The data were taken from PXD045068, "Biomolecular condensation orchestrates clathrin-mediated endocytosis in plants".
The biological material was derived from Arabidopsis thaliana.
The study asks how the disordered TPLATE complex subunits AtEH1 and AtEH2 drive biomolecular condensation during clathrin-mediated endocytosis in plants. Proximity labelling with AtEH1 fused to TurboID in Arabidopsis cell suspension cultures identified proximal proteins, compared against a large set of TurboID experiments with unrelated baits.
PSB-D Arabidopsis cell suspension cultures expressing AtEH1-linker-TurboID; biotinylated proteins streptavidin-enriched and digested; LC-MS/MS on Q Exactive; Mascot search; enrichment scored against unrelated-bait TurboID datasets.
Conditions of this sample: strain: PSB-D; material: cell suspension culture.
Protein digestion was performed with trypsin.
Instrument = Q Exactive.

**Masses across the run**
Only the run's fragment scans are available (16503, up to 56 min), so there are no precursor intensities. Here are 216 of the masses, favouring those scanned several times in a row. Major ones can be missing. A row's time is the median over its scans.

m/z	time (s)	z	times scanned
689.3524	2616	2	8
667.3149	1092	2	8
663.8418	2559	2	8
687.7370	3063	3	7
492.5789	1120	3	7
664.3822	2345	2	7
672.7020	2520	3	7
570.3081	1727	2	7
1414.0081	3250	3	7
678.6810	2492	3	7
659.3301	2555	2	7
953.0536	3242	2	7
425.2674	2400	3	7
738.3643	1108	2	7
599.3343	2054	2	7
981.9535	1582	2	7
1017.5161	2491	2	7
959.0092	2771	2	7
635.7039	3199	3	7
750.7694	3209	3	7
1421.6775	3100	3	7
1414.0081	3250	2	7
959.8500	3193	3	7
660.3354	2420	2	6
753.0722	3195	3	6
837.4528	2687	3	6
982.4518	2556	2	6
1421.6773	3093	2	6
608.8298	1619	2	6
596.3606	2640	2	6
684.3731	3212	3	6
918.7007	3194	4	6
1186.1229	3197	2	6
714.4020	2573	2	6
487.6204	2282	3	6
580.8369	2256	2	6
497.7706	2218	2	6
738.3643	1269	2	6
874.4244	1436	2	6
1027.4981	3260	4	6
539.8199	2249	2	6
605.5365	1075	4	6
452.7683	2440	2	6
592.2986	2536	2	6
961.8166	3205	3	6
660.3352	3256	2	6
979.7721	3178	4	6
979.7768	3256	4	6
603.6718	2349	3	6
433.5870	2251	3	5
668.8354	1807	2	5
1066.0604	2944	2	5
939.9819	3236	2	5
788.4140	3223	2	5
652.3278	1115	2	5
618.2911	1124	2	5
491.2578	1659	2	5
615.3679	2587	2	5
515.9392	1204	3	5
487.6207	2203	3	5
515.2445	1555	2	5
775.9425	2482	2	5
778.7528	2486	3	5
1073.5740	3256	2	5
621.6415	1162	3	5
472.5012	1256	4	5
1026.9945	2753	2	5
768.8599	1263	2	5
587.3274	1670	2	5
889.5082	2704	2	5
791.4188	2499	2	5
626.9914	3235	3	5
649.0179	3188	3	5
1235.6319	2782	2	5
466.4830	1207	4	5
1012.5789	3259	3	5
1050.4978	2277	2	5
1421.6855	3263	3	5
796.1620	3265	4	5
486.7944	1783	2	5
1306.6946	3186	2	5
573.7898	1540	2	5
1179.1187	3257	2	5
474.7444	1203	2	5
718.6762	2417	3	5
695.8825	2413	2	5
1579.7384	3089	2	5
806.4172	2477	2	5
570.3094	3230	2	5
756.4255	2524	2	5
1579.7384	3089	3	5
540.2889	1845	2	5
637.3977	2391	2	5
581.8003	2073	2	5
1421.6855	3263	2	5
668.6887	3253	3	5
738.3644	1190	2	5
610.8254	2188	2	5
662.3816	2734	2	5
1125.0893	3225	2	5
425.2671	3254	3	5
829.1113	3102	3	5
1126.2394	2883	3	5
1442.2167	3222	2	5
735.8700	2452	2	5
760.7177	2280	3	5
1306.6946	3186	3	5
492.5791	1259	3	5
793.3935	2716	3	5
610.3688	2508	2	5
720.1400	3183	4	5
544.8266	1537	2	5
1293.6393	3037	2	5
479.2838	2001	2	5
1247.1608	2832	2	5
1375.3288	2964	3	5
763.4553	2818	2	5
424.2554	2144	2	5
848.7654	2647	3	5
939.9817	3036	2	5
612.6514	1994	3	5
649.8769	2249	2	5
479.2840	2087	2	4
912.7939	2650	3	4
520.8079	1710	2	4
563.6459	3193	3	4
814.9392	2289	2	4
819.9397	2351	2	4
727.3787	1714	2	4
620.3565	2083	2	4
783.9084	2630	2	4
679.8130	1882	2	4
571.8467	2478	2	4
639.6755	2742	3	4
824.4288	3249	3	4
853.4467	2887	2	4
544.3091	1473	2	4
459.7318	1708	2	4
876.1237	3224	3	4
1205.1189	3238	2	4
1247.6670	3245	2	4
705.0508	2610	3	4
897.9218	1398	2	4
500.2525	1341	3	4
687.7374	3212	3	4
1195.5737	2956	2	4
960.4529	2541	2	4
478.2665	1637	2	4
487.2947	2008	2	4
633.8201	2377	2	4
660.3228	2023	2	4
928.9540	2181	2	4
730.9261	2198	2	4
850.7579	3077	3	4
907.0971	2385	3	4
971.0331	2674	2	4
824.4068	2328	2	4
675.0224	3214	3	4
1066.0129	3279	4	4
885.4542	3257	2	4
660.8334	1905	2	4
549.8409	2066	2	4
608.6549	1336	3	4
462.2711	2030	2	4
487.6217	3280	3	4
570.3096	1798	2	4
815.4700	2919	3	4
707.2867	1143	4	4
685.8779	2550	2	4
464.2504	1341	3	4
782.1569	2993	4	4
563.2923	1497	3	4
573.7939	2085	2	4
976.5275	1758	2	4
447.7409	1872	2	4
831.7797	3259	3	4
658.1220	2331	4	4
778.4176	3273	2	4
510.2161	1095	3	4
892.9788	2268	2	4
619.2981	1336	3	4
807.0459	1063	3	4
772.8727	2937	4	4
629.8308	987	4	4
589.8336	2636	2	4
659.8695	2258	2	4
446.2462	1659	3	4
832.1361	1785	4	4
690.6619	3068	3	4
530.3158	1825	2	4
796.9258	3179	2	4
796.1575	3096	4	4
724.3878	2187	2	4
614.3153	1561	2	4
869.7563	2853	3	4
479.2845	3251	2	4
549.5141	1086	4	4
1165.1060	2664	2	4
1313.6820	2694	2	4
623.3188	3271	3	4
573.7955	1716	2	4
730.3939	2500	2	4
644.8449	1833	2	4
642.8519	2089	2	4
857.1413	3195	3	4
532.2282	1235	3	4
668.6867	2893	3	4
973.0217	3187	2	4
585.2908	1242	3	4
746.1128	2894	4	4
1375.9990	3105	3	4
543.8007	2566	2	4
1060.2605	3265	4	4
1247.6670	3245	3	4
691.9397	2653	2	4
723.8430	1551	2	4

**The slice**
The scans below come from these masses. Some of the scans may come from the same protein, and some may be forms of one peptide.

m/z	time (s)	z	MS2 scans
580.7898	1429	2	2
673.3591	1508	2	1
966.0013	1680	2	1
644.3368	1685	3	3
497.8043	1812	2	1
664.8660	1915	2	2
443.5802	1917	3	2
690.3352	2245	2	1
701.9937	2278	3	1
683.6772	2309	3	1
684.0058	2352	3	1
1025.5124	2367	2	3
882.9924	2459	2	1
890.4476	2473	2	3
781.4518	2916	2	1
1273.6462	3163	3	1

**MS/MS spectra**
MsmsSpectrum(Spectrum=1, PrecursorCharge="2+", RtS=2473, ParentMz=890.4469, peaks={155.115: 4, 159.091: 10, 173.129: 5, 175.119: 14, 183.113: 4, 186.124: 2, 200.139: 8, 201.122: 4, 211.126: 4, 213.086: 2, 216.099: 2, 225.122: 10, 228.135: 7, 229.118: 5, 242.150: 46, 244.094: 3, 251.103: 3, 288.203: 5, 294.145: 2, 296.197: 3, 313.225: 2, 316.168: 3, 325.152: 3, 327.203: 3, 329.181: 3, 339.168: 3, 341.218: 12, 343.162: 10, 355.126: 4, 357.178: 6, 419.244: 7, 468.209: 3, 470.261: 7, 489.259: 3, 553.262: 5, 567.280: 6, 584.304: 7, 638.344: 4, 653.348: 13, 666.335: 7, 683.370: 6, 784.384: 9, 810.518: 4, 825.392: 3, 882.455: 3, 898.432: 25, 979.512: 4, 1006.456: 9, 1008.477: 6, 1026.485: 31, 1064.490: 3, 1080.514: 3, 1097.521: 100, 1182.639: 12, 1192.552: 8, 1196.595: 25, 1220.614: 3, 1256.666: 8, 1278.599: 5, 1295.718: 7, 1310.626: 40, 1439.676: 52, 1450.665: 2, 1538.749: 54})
Plausible peptides:
1. IQVENVAQNMSFMIR | 99%
Source protein: Homeobox-leucine zipper protein HDG6 (HDG6, Q9FVI6)
Annotated peaks:
y1: 175.119
internal QV-CO: 200.139
internal VE-CO: 201.122
internal EN-CO: 216.099
b2-NH3: 225.122
internal QV: 228.135
internal VE: 229.118
b2: 242.150
internal EN: 244.094
y2: 288.203
a3: 313.225
internal VEN-H2O: 325.152
internal QVE-H2O: 339.168
b3: 341.218
internal VEN: 343.162
internal QVE: 357.178
y3: 419.244
b4: 470.261
b5-NH3: 567.280
b5: 584.304
y5: 653.348
b6: 683.370
y6: 784.384
y14-NH3++: 825.392
y7: 898.432
y8-H2O: 1008.477
y8: 1026.485
y9: 1097.521
y10: 1196.595
y11: 1310.626
y12: 1439.676
y13: 1538.749

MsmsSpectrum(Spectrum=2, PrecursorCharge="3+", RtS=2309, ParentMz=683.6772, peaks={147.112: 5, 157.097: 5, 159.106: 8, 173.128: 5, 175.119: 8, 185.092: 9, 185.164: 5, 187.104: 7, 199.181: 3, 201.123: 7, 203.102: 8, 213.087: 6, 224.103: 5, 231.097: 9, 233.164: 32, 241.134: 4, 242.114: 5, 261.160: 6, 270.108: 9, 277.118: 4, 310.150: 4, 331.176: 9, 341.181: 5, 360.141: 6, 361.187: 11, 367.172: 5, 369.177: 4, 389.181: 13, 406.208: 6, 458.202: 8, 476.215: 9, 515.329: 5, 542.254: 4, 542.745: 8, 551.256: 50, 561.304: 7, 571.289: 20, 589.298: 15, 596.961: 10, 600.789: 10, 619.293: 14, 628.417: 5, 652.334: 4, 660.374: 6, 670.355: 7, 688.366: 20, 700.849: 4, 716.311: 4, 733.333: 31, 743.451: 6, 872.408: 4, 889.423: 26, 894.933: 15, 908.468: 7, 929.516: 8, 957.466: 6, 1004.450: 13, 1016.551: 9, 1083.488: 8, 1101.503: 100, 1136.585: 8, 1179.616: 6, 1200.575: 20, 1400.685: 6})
Plausible peptides:
1. FLPSGFSIVPDGVNGSYHR | 99%
Source protein: Homeobox-leucine zipper protein HDG6 (HDG6, Q9FVI6)
Annotated peaks:
internal GV: 157.097
internal SI-CO: 173.128
y1: 175.119
internal PS: 185.092
internal SI: 201.123
internal PD: 213.087
internal PSG-H2O: 224.103
a2: 233.164
internal PSG: 242.114
b2: 261.160
internal PDG: 270.108
y5++: 310.150
y6++: 367.172
internal VPDG: 369.177
internal PSGF: 389.181
internal PSGFS: 476.215
y10-H2O++: 542.254
y10-NH3++: 542.745
y10++: 551.256
internal PSGFSI: 589.298
y17+++: 596.961
y11++: 600.789
y5: 619.293
y13++: 700.849
y6-NH3: 716.311
y6: 733.333
y8-NH3: 872.408
y8: 889.423
y17++: 894.933
y9: 1004.450
y10-H2O: 1083.488
y10: 1101.503
y11: 1200.575
y13: 1400.685

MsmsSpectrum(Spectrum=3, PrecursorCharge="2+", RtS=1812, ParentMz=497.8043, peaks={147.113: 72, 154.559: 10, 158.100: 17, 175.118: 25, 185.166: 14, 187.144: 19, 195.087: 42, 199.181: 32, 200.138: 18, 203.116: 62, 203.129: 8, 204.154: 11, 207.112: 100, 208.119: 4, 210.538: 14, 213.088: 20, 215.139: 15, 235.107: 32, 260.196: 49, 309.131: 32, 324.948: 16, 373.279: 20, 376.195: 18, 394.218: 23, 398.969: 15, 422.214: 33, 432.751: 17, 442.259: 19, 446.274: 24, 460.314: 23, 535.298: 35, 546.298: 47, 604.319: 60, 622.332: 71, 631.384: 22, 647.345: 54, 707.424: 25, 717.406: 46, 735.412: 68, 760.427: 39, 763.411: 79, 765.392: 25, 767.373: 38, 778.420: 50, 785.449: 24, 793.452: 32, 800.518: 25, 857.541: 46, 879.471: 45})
Plausible peptides:
1. HGNIISLLK | 99%
Source protein: Homeobox-leucine zipper protein HDG6 (HDG6, Q9FVI6)
Annotated peaks:
y1: 147.113
b2: 195.087
y2: 260.196
b3: 309.131
y3: 373.279
a4: 394.218
b4: 422.214
y4: 460.314
b5: 535.298
b6-H2O: 604.319
b6: 622.332
b7-H2O: 717.406
b7: 735.412
y7: 800.518
y8: 857.541

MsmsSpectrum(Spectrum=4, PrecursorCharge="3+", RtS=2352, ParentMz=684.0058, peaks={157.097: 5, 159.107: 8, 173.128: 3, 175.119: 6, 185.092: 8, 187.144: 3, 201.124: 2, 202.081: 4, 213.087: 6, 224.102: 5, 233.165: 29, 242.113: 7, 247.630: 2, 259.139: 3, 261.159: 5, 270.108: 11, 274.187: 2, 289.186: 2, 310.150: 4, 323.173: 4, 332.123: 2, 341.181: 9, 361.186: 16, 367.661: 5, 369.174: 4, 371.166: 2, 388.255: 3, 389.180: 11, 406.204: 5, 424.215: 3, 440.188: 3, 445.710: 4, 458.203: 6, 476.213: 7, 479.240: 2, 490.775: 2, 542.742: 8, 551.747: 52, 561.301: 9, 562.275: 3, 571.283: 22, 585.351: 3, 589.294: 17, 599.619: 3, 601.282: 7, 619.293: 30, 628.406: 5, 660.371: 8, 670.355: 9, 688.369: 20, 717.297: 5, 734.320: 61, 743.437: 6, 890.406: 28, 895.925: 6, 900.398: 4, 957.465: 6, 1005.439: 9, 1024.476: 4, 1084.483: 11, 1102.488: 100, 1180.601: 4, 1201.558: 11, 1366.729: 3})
Compared with scan 2, this peptide measures about 0.99 Da heavier. The peaks in common include that scan's b2, y1, y5 and y5++. Shifted by that mass, divided by the ion's charge: scan 2's y6 to 734.320, y6++ to 367.661, y8 to 890.406, y9 to 1005.439, y10 to 1102.488.
Plausible peptides:
1. FLPSGFSIVPDGVN[Deamidated]GSYHR | 99%
Source protein: Homeobox-leucine zipper protein HDG6 (HDG6, Q9FVI6)
Annotated peaks:
internal GV: 157.097
internal SI-CO: 173.128
y1: 175.119
internal PS: 185.092
internal SI: 201.124
internal PD: 213.087
internal PSG-H2O: 224.102
a2: 233.165
internal PSG: 242.113
b2: 261.159
internal PDG: 270.108
y5++: 310.150
y6++: 367.661
internal VPDG: 369.174
internal PSGF: 389.180
y8++: 445.710
internal PSGFS: 476.213
y10-H2O++: 542.742
y10++: 551.747
y4: 562.275
internal PSGFSI: 589.294
y11++: 601.282
y5: 619.293
y6-NH3: 717.297
y6: 734.320
y8: 890.406
y9: 1005.439
y10-H2O: 1084.483
y10: 1102.488
y11: 1201.558

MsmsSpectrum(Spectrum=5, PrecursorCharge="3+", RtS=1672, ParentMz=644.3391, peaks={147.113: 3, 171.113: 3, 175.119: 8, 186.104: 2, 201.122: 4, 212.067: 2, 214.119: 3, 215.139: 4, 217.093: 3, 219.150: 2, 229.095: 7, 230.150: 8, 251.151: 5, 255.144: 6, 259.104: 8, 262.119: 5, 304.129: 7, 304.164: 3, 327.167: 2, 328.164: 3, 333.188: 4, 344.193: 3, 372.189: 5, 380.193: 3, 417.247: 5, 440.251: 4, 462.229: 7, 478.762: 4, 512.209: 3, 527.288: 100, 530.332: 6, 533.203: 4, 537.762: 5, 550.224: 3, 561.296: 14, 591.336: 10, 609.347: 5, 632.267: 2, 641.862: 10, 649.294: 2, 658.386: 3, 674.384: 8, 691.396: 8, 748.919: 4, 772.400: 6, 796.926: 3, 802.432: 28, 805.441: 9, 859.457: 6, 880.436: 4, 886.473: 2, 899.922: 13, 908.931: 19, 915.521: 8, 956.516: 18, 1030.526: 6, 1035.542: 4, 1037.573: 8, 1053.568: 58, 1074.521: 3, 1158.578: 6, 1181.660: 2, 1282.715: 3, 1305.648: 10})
Plausible peptides:
1. SSFNNVTKPPGQIVEASR | 99%
Source protein: Homeobox-leucine zipper protein HDG6 (HDG6, Q9FVI6)
Annotated peaks:
y1: 175.119
internal VT: 201.122
internal NV: 214.119
internal NN: 229.095
internal TK: 230.150
internal FN: 262.119
b3-H2O: 304.129
internal NNV: 328.164
y3: 333.188
internal PPGQ: 380.193
y4: 462.229
y9++: 478.762
y10++: 527.288
b5-NH3: 533.203
b5: 550.224
y5: 561.296
y11++: 591.336
b6-NH3: 632.267
y12++: 641.862
b6: 649.294
y6: 674.384
y13++: 691.396
y15-NH3++: 796.926
y7: 802.432
y15++: 805.441
y8: 859.457
y9: 956.516
y10-H2O: 1035.542
y10: 1053.568
y11: 1181.660
y12: 1282.715

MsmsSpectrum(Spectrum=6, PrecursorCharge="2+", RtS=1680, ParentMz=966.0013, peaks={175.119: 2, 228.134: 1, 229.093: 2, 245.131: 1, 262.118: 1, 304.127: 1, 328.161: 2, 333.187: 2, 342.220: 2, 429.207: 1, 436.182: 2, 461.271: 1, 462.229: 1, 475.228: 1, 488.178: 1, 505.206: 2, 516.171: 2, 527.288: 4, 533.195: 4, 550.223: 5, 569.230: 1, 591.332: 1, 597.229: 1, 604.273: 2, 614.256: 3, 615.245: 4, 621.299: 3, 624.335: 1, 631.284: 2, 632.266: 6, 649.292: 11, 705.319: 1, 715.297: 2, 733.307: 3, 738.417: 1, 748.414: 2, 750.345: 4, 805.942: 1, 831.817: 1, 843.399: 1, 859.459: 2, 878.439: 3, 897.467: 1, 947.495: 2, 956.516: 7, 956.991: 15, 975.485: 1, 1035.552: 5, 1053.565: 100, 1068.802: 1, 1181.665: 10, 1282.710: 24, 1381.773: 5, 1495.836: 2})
Same neutral mass as scan 5, at another charge and at about the same time. Recurring here: that scan's y4, y8, y9, y10, y10++, y11, y11++ and y12.
Plausible peptides:
1. SSFNNVTKPPGQIVEASR | 99%
Source protein: Homeobox-leucine zipper protein HDG6 (HDG6, Q9FVI6)
Annotated peaks:
y1: 175.119
internal NN: 229.093
internal FN: 262.118
b3-H2O: 304.127
internal NNV: 328.161
y3: 333.187
internal NNVT: 429.207
b4: 436.182
y4: 462.229
internal FNNV: 475.228
y10++: 527.288
b5-NH3: 533.195
b5: 550.223
y11++: 591.332
a6: 621.299
internal PGQIVE: 624.335
b6-H2O: 631.284
b6-NH3: 632.266
b6: 649.292
b7-NH3: 733.307
y14++: 748.414
b7: 750.345
y8: 859.459
b8: 878.439
a9: 947.495
y9: 956.516
precursor-H2O++: 956.991
b9: 975.485
y10-H2O: 1035.552
y10: 1053.565
y11: 1181.665
y12: 1282.710
y13: 1381.773
y14: 1495.836

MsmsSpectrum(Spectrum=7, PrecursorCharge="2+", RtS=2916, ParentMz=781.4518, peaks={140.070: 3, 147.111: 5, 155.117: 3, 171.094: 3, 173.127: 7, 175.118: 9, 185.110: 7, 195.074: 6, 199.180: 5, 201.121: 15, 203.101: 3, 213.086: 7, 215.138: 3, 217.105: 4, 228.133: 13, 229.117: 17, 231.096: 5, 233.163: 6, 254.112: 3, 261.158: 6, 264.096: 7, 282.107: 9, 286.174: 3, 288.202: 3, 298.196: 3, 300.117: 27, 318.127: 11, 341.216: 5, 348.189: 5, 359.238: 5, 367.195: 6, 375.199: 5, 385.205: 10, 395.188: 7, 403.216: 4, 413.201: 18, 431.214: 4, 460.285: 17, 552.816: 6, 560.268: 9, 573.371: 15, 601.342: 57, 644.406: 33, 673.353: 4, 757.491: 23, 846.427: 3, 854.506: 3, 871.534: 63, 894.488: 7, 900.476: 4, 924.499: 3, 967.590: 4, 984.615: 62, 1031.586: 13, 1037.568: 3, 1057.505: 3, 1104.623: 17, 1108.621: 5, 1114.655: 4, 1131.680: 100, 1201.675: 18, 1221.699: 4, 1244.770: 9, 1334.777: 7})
Plausible peptides:
1. ETSIFLNLAITALR | 99%
Source protein: Homeobox-leucine zipper protein HDG6 (HDG6, Q9FVI6)
Annotated peaks:
internal SI-CO: 173.127
y1: 175.118
internal SI: 201.121
a2: 203.101
b2-H2O: 213.086
internal IT: 215.138
internal LN: 228.133
b2: 231.096
internal IF-CO: 233.163
internal IF: 261.158
internal AIT: 286.174
y2: 288.202
b3-H2O: 300.117
b3: 318.127
internal LNL: 341.216
internal SIF: 348.189
y3: 359.238
internal FLN: 375.199
a4: 403.216
b4-H2O: 413.201
b4: 431.214
y4: 460.285
b5-H2O: 560.268
y5: 573.371
y6: 644.406
b6-H2O: 673.353
y7: 757.491
y8-NH3: 854.506
y8: 871.534
b8-H2O: 900.476
y9-NH3: 967.590
y9: 984.615
y10-NH3: 1114.655
y10: 1131.680
y11: 1244.770

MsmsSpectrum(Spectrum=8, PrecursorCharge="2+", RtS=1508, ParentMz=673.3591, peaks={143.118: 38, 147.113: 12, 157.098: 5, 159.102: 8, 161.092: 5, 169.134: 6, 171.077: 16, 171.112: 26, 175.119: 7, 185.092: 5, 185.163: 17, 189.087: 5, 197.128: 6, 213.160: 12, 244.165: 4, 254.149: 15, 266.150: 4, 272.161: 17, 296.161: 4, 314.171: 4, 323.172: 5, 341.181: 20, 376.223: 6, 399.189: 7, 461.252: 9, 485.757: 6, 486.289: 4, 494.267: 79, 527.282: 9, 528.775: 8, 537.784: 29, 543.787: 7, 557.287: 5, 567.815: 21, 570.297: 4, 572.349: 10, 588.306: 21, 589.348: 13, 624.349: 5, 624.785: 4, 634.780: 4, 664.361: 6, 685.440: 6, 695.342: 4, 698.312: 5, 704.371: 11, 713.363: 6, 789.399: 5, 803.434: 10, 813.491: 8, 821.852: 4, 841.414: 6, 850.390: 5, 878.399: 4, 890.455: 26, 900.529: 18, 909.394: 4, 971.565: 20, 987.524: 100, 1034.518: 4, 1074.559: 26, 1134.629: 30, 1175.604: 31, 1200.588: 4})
Plausible peptides:
1. GITSPSVDKWQK | 99%
Source protein: Homeobox-leucine zipper protein HDG6 (HDG6, Q9FVI6)
Annotated peaks:
a2: 143.118
y1: 147.113
internal SP-CO: 157.098
internal TS-CO: 161.092
internal TS-H2O: 171.077
b2: 171.112
internal SP: 185.092
internal TS: 189.087
a3: 244.165
b3-H2O: 254.149
b3: 272.161
b4-H2O: 341.181
internal PSVD: 399.189
y3: 461.252
y8-NH3++: 485.757
y8++: 494.267
internal PSVDK: 527.282
y9-H2O++: 528.775
y9++: 537.784
y10++: 588.306
y4: 589.348
precursor-H2O++: 664.361
y5: 704.371
internal PSVDKW: 713.363
y6: 803.434
y8: 987.524
y9: 1074.559
y10: 1175.604
Another precursor seems to contribute: VIYASQITAKPR, 2+, precursor 673.89. Ions: y1 175.119, b2 213.160, b3 376.223, y5 572.349, y6 685.440, y7 813.491, y8 900.529, y9 971.565, y10 1134.629

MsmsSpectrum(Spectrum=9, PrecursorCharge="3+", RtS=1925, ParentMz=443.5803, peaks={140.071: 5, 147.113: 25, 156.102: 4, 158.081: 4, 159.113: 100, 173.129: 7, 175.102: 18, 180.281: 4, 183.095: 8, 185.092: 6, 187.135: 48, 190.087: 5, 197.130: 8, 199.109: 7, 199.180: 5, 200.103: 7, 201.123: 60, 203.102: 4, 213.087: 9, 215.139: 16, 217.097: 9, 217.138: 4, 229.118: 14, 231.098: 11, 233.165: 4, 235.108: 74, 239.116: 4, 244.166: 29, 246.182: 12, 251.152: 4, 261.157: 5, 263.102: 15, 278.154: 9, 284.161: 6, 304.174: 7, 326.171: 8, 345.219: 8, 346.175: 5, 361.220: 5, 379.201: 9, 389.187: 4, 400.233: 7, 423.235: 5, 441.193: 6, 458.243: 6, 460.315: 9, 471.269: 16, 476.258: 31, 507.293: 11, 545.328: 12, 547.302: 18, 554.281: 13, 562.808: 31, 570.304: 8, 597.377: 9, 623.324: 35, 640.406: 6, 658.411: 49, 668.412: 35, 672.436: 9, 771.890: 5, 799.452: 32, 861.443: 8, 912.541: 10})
Plausible peptides:
1. SVETLMAHTIVK | 99%
Source protein: Homeobox-leucine zipper protein HDG6 (HDG6, Q9FVI6)
Annotated peaks:
y1: 147.113
a2: 159.113
y2: 246.182
y7++: 400.233
internal AHTI: 423.235
internal MAHT: 441.193
y4: 460.315
y9++: 507.293
y10-H2O++: 562.808
y5: 597.377
y6: 668.412
y7: 799.452
y8: 912.541

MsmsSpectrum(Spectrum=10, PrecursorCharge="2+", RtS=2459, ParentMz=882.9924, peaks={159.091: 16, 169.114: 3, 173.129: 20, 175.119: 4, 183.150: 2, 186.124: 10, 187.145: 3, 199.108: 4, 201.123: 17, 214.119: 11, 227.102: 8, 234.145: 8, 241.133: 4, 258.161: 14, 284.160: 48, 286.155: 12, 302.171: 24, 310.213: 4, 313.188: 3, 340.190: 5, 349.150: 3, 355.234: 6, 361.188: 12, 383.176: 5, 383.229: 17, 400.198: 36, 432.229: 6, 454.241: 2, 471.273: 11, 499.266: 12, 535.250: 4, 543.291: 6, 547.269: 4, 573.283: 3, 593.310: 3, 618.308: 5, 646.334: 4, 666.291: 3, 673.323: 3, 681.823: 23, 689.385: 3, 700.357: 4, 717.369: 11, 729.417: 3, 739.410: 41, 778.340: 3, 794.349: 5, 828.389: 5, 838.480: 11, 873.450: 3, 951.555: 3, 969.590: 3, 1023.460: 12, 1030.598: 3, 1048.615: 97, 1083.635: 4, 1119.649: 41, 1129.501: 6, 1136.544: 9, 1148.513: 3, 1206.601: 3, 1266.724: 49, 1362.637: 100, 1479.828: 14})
Plausible peptides:
1. WVNVFAPIVPVASTHK | 99%
Source protein: Homeobox-leucine zipper protein HDG6 (HDG6, Q9FVI6)
Annotated peaks:
immonium W: 159.091
internal VN-CO: 186.124
internal VN: 214.119
a2: 258.161
b2: 286.155
internal PIV: 310.213
internal VNV: 313.188
internal NVF: 361.188
b3-NH3: 383.176
b3: 400.198
y4-H2O: 454.241
a4: 471.273
b4: 499.266
y5: 543.291
b5: 646.334
b6: 717.369
y7: 739.410
y8: 838.480
y9: 951.555
y10-H2O: 1030.598
y10: 1048.615
y11: 1119.649
y12: 1266.724
y14: 1479.828

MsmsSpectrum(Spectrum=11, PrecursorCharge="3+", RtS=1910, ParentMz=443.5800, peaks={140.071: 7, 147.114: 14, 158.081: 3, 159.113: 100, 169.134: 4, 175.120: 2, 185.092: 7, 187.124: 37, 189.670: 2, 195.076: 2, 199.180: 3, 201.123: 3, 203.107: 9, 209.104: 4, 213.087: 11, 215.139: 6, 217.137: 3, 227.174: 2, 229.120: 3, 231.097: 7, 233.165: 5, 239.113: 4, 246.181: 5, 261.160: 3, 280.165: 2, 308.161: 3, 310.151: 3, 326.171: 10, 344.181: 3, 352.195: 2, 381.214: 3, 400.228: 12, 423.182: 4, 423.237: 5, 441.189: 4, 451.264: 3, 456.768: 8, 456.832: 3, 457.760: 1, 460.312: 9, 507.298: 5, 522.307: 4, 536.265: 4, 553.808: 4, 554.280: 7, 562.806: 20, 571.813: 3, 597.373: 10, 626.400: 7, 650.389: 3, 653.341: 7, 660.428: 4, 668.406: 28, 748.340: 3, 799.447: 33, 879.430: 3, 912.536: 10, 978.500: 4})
Same precursor as scan 9 and at about the same time. Shared peaks include scan 9's y2, y4, y5, y6, y7, y7++, y8 and y9++.
Plausible peptides:
1. SVETLMAHTIVK | 99%
Source protein: Homeobox-leucine zipper protein HDG6 (HDG6, Q9FVI6)
Annotated peaks:
y1: 147.114
a2: 159.113
internal VE-CO: 201.123
internal AH: 209.104
internal ET-H2O: 213.087
internal TL: 215.139
internal VE: 229.120
internal ET: 231.097
internal HT: 239.113
y2: 246.181
internal AHT: 310.151
internal ETL-H2O: 326.171
internal ETL: 344.181
internal HTI: 352.195
y7++: 400.228
internal AHTI: 423.237
internal MAHT: 441.189
internal HTIV: 451.264
y8++: 456.768
y4: 460.312
y9++: 507.298
y10-H2O++: 562.806
y10++: 571.813
y5: 597.373
y6-H2O: 650.389
y6: 668.406
y7: 799.447
y8: 912.536

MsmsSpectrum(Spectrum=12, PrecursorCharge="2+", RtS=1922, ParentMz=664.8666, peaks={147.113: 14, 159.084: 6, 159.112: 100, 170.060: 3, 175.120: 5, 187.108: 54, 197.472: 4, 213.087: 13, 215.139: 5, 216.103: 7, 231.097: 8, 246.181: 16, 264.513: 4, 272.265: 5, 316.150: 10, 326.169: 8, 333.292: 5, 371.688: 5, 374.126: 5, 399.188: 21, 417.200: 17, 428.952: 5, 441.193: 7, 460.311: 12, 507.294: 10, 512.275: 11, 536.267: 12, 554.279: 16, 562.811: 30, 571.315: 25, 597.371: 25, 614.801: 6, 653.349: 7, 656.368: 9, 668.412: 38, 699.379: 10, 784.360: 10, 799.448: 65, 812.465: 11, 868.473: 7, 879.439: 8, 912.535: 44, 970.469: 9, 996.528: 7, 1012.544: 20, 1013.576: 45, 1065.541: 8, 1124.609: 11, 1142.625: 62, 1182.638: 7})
Same neutral mass as scan 9, in a different charge state and at about the same time. Shared peaks include scan 9's y1, y2, y4, y5, y6, y7, y8 and y9++.
Plausible peptides:
1. SVETLMAHTIVK | 99%
Source protein: Homeobox-leucine zipper protein HDG6 (HDG6, Q9FVI6)
Annotated peaks:
y1: 147.113
a2: 159.112
b2: 187.108
internal ET-H2O: 213.087
internal TL: 215.139
internal ET: 231.097
y2: 246.181
b3: 316.150
b4-H2O: 399.188
b4: 417.200
internal MAHT: 441.193
y4: 460.311
y9++: 507.294
b5-H2O: 512.275
y10-H2O++: 562.811
y5: 597.371
y6: 668.412
y7: 799.448
y8: 912.535
b9: 970.469
y9: 1013.576
b10-H2O: 1065.541
y10-H2O: 1124.609
y10: 1142.625

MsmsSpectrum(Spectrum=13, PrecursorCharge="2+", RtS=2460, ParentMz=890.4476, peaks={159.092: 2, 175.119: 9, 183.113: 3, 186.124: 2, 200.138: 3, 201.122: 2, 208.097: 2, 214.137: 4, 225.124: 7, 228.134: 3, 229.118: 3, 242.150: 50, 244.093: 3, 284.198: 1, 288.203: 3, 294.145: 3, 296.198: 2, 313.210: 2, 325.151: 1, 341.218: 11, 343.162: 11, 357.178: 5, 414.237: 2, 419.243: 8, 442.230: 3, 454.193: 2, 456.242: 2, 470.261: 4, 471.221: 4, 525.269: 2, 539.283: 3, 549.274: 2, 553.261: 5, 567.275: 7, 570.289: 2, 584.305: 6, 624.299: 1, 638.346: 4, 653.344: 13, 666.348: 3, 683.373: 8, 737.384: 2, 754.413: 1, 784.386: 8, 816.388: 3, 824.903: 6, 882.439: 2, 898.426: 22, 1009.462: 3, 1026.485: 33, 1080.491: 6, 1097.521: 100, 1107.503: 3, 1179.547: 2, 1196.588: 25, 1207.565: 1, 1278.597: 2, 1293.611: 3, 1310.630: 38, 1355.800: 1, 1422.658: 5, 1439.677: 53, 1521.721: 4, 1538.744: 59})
Same precursor as scan 1 and at about the same time. Shared peaks include that scan's y6, y7, y8, y9, y10, y11, y12 and y13.
Plausible peptides:
1. IQVENVAQNMSFMIR | 99%
Source protein: Homeobox-leucine zipper protein HDG6 (HDG6, Q9FVI6)
Annotated peaks:
y1: 175.119
internal QV-CO: 200.138
internal VE-CO: 201.122
b2-NH3: 225.124
internal QV: 228.134
internal VE: 229.118
b2: 242.150
internal EN: 244.093
y2: 288.203
internal VEN-H2O: 325.151
b3: 341.218
internal VEN: 343.162
internal QVE: 357.178
y3: 419.243
internal VENV: 442.230
b4: 470.261
internal QVEN: 471.221
b5-NH3: 567.275
b5: 584.305
y5: 653.344
b6-NH3: 666.348
b6: 683.373
b7-NH3: 737.384
b7: 754.413
y6: 784.386
y14-H2O++: 824.903
y7: 898.426
y8-NH3: 1009.462
y8: 1026.485
y9-NH3: 1080.491
y9: 1097.521
y10: 1196.588
y11-NH3: 1293.611
y11: 1310.630
y12-NH3: 1422.658
y12: 1439.677
y13-NH3: 1521.721
y13: 1538.744

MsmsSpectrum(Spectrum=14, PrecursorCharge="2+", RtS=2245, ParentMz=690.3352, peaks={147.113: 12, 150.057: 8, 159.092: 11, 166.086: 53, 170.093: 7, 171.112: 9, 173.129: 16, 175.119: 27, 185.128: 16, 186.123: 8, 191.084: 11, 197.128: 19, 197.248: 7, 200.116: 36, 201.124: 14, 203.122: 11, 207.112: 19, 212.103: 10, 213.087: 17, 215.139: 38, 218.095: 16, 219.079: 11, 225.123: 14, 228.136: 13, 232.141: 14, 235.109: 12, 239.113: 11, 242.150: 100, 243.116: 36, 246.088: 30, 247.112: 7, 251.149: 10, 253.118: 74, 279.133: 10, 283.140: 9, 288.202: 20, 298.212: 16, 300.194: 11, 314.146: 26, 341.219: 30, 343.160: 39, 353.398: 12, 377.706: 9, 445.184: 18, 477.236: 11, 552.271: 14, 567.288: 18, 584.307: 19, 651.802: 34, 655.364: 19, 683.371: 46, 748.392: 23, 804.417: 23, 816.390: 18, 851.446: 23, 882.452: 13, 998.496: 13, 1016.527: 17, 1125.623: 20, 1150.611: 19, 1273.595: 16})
Compared with scan 1, this peptide measures about 400.22 Da lighter. The peaks in common include that scan's b2, b3, b5 and b6. Moved by the same mass: scan 1's y5 to 253.118 (y2 here).
Plausible peptides:
1. IQVENVAQNMSF | 99%
Source protein: Homeobox-leucine zipper protein HDG6 (HDG6, Q9FVI6)
Annotated peaks:
y1: 166.086
b2-NH3: 225.123
y2-H2O: 235.109
b2: 242.150
y2: 253.118
internal AQN: 314.146
b3: 341.219
internal VEN: 343.160
internal AQNM: 445.184
b5: 584.307
b6: 683.371

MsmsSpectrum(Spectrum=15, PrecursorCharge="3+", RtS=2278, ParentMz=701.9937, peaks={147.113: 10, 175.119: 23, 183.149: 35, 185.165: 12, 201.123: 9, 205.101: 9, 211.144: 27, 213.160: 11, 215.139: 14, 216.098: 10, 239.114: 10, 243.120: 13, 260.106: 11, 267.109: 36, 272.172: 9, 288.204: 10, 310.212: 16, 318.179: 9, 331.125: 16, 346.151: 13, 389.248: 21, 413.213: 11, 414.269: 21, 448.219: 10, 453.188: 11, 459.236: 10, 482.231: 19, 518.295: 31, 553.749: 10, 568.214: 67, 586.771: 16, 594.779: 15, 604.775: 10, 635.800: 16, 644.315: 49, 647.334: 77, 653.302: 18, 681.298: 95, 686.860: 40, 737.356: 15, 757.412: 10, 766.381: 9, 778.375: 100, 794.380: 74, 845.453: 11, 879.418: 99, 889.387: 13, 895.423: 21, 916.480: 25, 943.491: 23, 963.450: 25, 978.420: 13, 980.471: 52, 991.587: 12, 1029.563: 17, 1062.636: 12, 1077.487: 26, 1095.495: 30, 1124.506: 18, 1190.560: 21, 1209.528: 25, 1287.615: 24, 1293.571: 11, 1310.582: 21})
Plausible peptides:
1. HEWDILTNDTTMEETIR | 99%
Source protein: Homeobox-leucine zipper protein HDG6 (HDG6, Q9FVI6)
Annotated peaks:
y1: 175.119
internal LT: 215.139
internal TN: 216.098
a2: 239.114
b2: 267.109
y2: 288.204
internal TND: 331.125
y3: 389.248
b7++: 448.219
b3: 453.188
y8-NH3++: 482.231
y4: 518.295
b9-H2O++: 553.749
b4: 568.214
y5: 647.334
a5: 653.302
b5: 681.298
y6: 778.375
b6: 794.380
y7: 879.418
b7: 895.423
y8-NH3: 963.450
y8: 980.471
y9-H2O: 1077.487
y9: 1095.495
b9: 1124.506
y10: 1209.528
y11-NH3: 1293.571
y11: 1310.582

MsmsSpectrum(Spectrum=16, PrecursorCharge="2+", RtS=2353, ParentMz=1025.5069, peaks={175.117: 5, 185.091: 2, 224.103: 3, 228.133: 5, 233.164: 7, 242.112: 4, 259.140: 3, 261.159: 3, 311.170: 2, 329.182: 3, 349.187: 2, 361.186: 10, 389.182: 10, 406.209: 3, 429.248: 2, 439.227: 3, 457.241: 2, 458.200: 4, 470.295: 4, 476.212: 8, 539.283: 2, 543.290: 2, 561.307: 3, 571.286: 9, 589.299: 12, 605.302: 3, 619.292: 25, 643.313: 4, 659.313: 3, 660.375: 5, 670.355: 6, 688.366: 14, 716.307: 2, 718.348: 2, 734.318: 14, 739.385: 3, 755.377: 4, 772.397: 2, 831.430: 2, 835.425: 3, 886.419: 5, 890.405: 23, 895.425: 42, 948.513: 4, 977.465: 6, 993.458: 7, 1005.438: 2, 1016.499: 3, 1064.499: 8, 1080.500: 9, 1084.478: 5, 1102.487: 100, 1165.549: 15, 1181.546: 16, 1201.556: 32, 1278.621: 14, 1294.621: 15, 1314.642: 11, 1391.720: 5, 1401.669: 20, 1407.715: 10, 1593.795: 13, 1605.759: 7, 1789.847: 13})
The same neutral mass as scan 4, at another charge and at about the same time. Shared peaks include scan 4's b2, y1, y5, y6, y8, y9, y10 and y11.
Plausible peptides:
1. FLPSGFSIVPDGVN[Deamidated]GSYHR | 99%
Source protein: Homeobox-leucine zipper protein HDG6 (HDG6, Q9FVI6)
Annotated peaks:
y1: 175.117
internal PS: 185.091
internal PSG-H2O: 224.103
a2: 233.164
internal PSG: 242.112
b2: 261.159
internal PSGF: 389.182
internal PSGFS: 476.212
internal PSGFSI: 589.299
y5: 619.292
y6-H2O: 716.307
b7-H2O: 718.348
y6: 734.318
b8-H2O: 831.430
y17-H2O++: 886.419
y8: 890.405
y17++: 895.425
b9: 948.513
y9: 1005.438
precursor-H2O++: 1016.499
y10-H2O: 1084.478
y10: 1102.487
y11: 1201.556
y12: 1314.642
y13: 1401.669
y15: 1605.759
y17: 1789.847

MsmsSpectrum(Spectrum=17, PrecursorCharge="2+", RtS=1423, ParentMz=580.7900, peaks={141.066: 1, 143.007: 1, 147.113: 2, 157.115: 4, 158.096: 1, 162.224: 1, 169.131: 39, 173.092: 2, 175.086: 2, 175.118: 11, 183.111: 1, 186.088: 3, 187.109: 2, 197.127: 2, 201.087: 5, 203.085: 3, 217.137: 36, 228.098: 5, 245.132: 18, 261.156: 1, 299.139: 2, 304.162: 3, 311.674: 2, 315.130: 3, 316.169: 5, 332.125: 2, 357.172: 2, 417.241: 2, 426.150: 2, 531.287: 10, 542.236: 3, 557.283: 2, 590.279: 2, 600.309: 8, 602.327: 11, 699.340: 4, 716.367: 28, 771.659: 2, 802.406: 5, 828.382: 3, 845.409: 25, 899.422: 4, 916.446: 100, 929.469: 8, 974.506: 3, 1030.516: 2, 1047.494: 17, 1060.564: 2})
Plausible peptides:
1. LMAENANLER | 99%
Source protein: Homeobox-leucine zipper protein HDG6 (HDG6, Q9FVI6)
Annotated peaks:
internal AE-CO: 173.092
y1: 175.118
internal NA: 186.088
internal AE: 201.087
internal MA: 203.085
a2: 217.137
b2: 245.132
y2: 304.162
internal AEN: 315.130
b3: 316.169
internal MAE: 332.125
y3: 417.241
y4: 531.287
b5-NH3: 542.236
y5: 602.327
y6-NH3: 699.340
y6: 716.367
y7-NH3: 828.382
y7: 845.409
y8-NH3: 899.422
y8: 916.446
y9: 1047.494

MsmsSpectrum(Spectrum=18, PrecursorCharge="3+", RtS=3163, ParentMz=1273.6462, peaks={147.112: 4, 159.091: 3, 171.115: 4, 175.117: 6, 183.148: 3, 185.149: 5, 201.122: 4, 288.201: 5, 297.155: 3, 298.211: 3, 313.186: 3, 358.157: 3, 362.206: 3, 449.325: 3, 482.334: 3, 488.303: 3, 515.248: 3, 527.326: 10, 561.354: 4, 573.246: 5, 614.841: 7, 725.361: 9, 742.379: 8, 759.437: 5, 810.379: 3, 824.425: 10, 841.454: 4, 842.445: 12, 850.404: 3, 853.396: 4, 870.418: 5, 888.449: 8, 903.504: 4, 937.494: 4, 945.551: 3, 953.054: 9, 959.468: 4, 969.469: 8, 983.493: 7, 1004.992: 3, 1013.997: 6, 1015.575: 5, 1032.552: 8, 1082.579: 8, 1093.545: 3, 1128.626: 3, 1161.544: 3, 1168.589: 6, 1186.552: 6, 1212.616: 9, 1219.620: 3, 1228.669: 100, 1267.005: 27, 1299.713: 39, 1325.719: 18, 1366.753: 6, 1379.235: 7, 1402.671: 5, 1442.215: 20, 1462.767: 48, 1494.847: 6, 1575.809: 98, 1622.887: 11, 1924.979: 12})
Plausible peptides:
1. IVNN[Deamidated]GMLVLQEIWNDASGAMVVYAPVETNSIELVK isolated at M+1 | 60%
2. IVNNGMLVLQ[Deamidated]EIWNDASGAMVVYAPVETNSIELVK isolated at M+1 | 20%
3. IVN[Deamidated]NGMLVLQEIWNDASGAMVVYAPVETNSIELVK isolated at M+1 | 10%
Source protein: Homeobox-leucine zipper protein HDG6 (HDG6, Q9FVI6)
Annotated peaks, assuming the first:
y1: 147.112
immonium W: 159.091
internal SI: 201.122
internal VVY: 362.206
y4: 488.303
y11++: 614.841
b7-H2O: 725.361
b8-H2O: 824.425
b8: 842.445
y8: 903.504
y9: 1032.552
b11: 1212.616
y11: 1228.669
y12: 1299.713
b12: 1325.719
y13: 1462.767

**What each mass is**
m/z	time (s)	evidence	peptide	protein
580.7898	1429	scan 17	LMAENANLER	HDG6
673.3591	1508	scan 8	GITSPSVDKWQK	HDG6
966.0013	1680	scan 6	SSFNNVTKPPGQIVEASR	HDG6
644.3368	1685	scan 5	SSFNNVTKPPGQIVEASR	HDG6
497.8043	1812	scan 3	HGNIISLLK	HDG6
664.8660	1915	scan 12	SVETLMAHTIVK	HDG6
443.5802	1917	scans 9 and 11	SVETLMAHTIVK	HDG6
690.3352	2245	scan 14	IQVENVAQNMSF	HDG6
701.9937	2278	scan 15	HEWDILTNDTTMEETIR	HDG6
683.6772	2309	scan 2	FLPSGFSIVPDGVNGSYHR	HDG6
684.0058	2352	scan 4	FLPSGFSIVPDGVN[Deamidated]GSYHR	HDG6
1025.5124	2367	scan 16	FLPSGFSIVPDGVN[Deamidated]GSYHR	HDG6
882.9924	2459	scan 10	WVNVFAPIVPVASTHK	HDG6
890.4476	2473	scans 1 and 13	IQVENVAQNMSFMIR	HDG6
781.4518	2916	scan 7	ETSIFLNLAITALR	HDG6
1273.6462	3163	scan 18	IVNN[Deamidated]GMLVLQEIWNDASGAMVVYAPVETNSIELVK isolated at M+1 (uncertain)	HDG6

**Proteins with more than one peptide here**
- Scans 1, 2, 3, 4, 5, 6, 7, 8, 9, 10, 11, 12, 13, 14, 15, 16, 17 and 18: 12 peptides of Homeobox-leucine zipper protein HDG6 (HDG6, Q9FVI6). These scans cover residues 149-158, 209-222, 255-272, 294-309, 474-500, 540-556, 563-606, 616-634 and 666-677 of its 686 residues.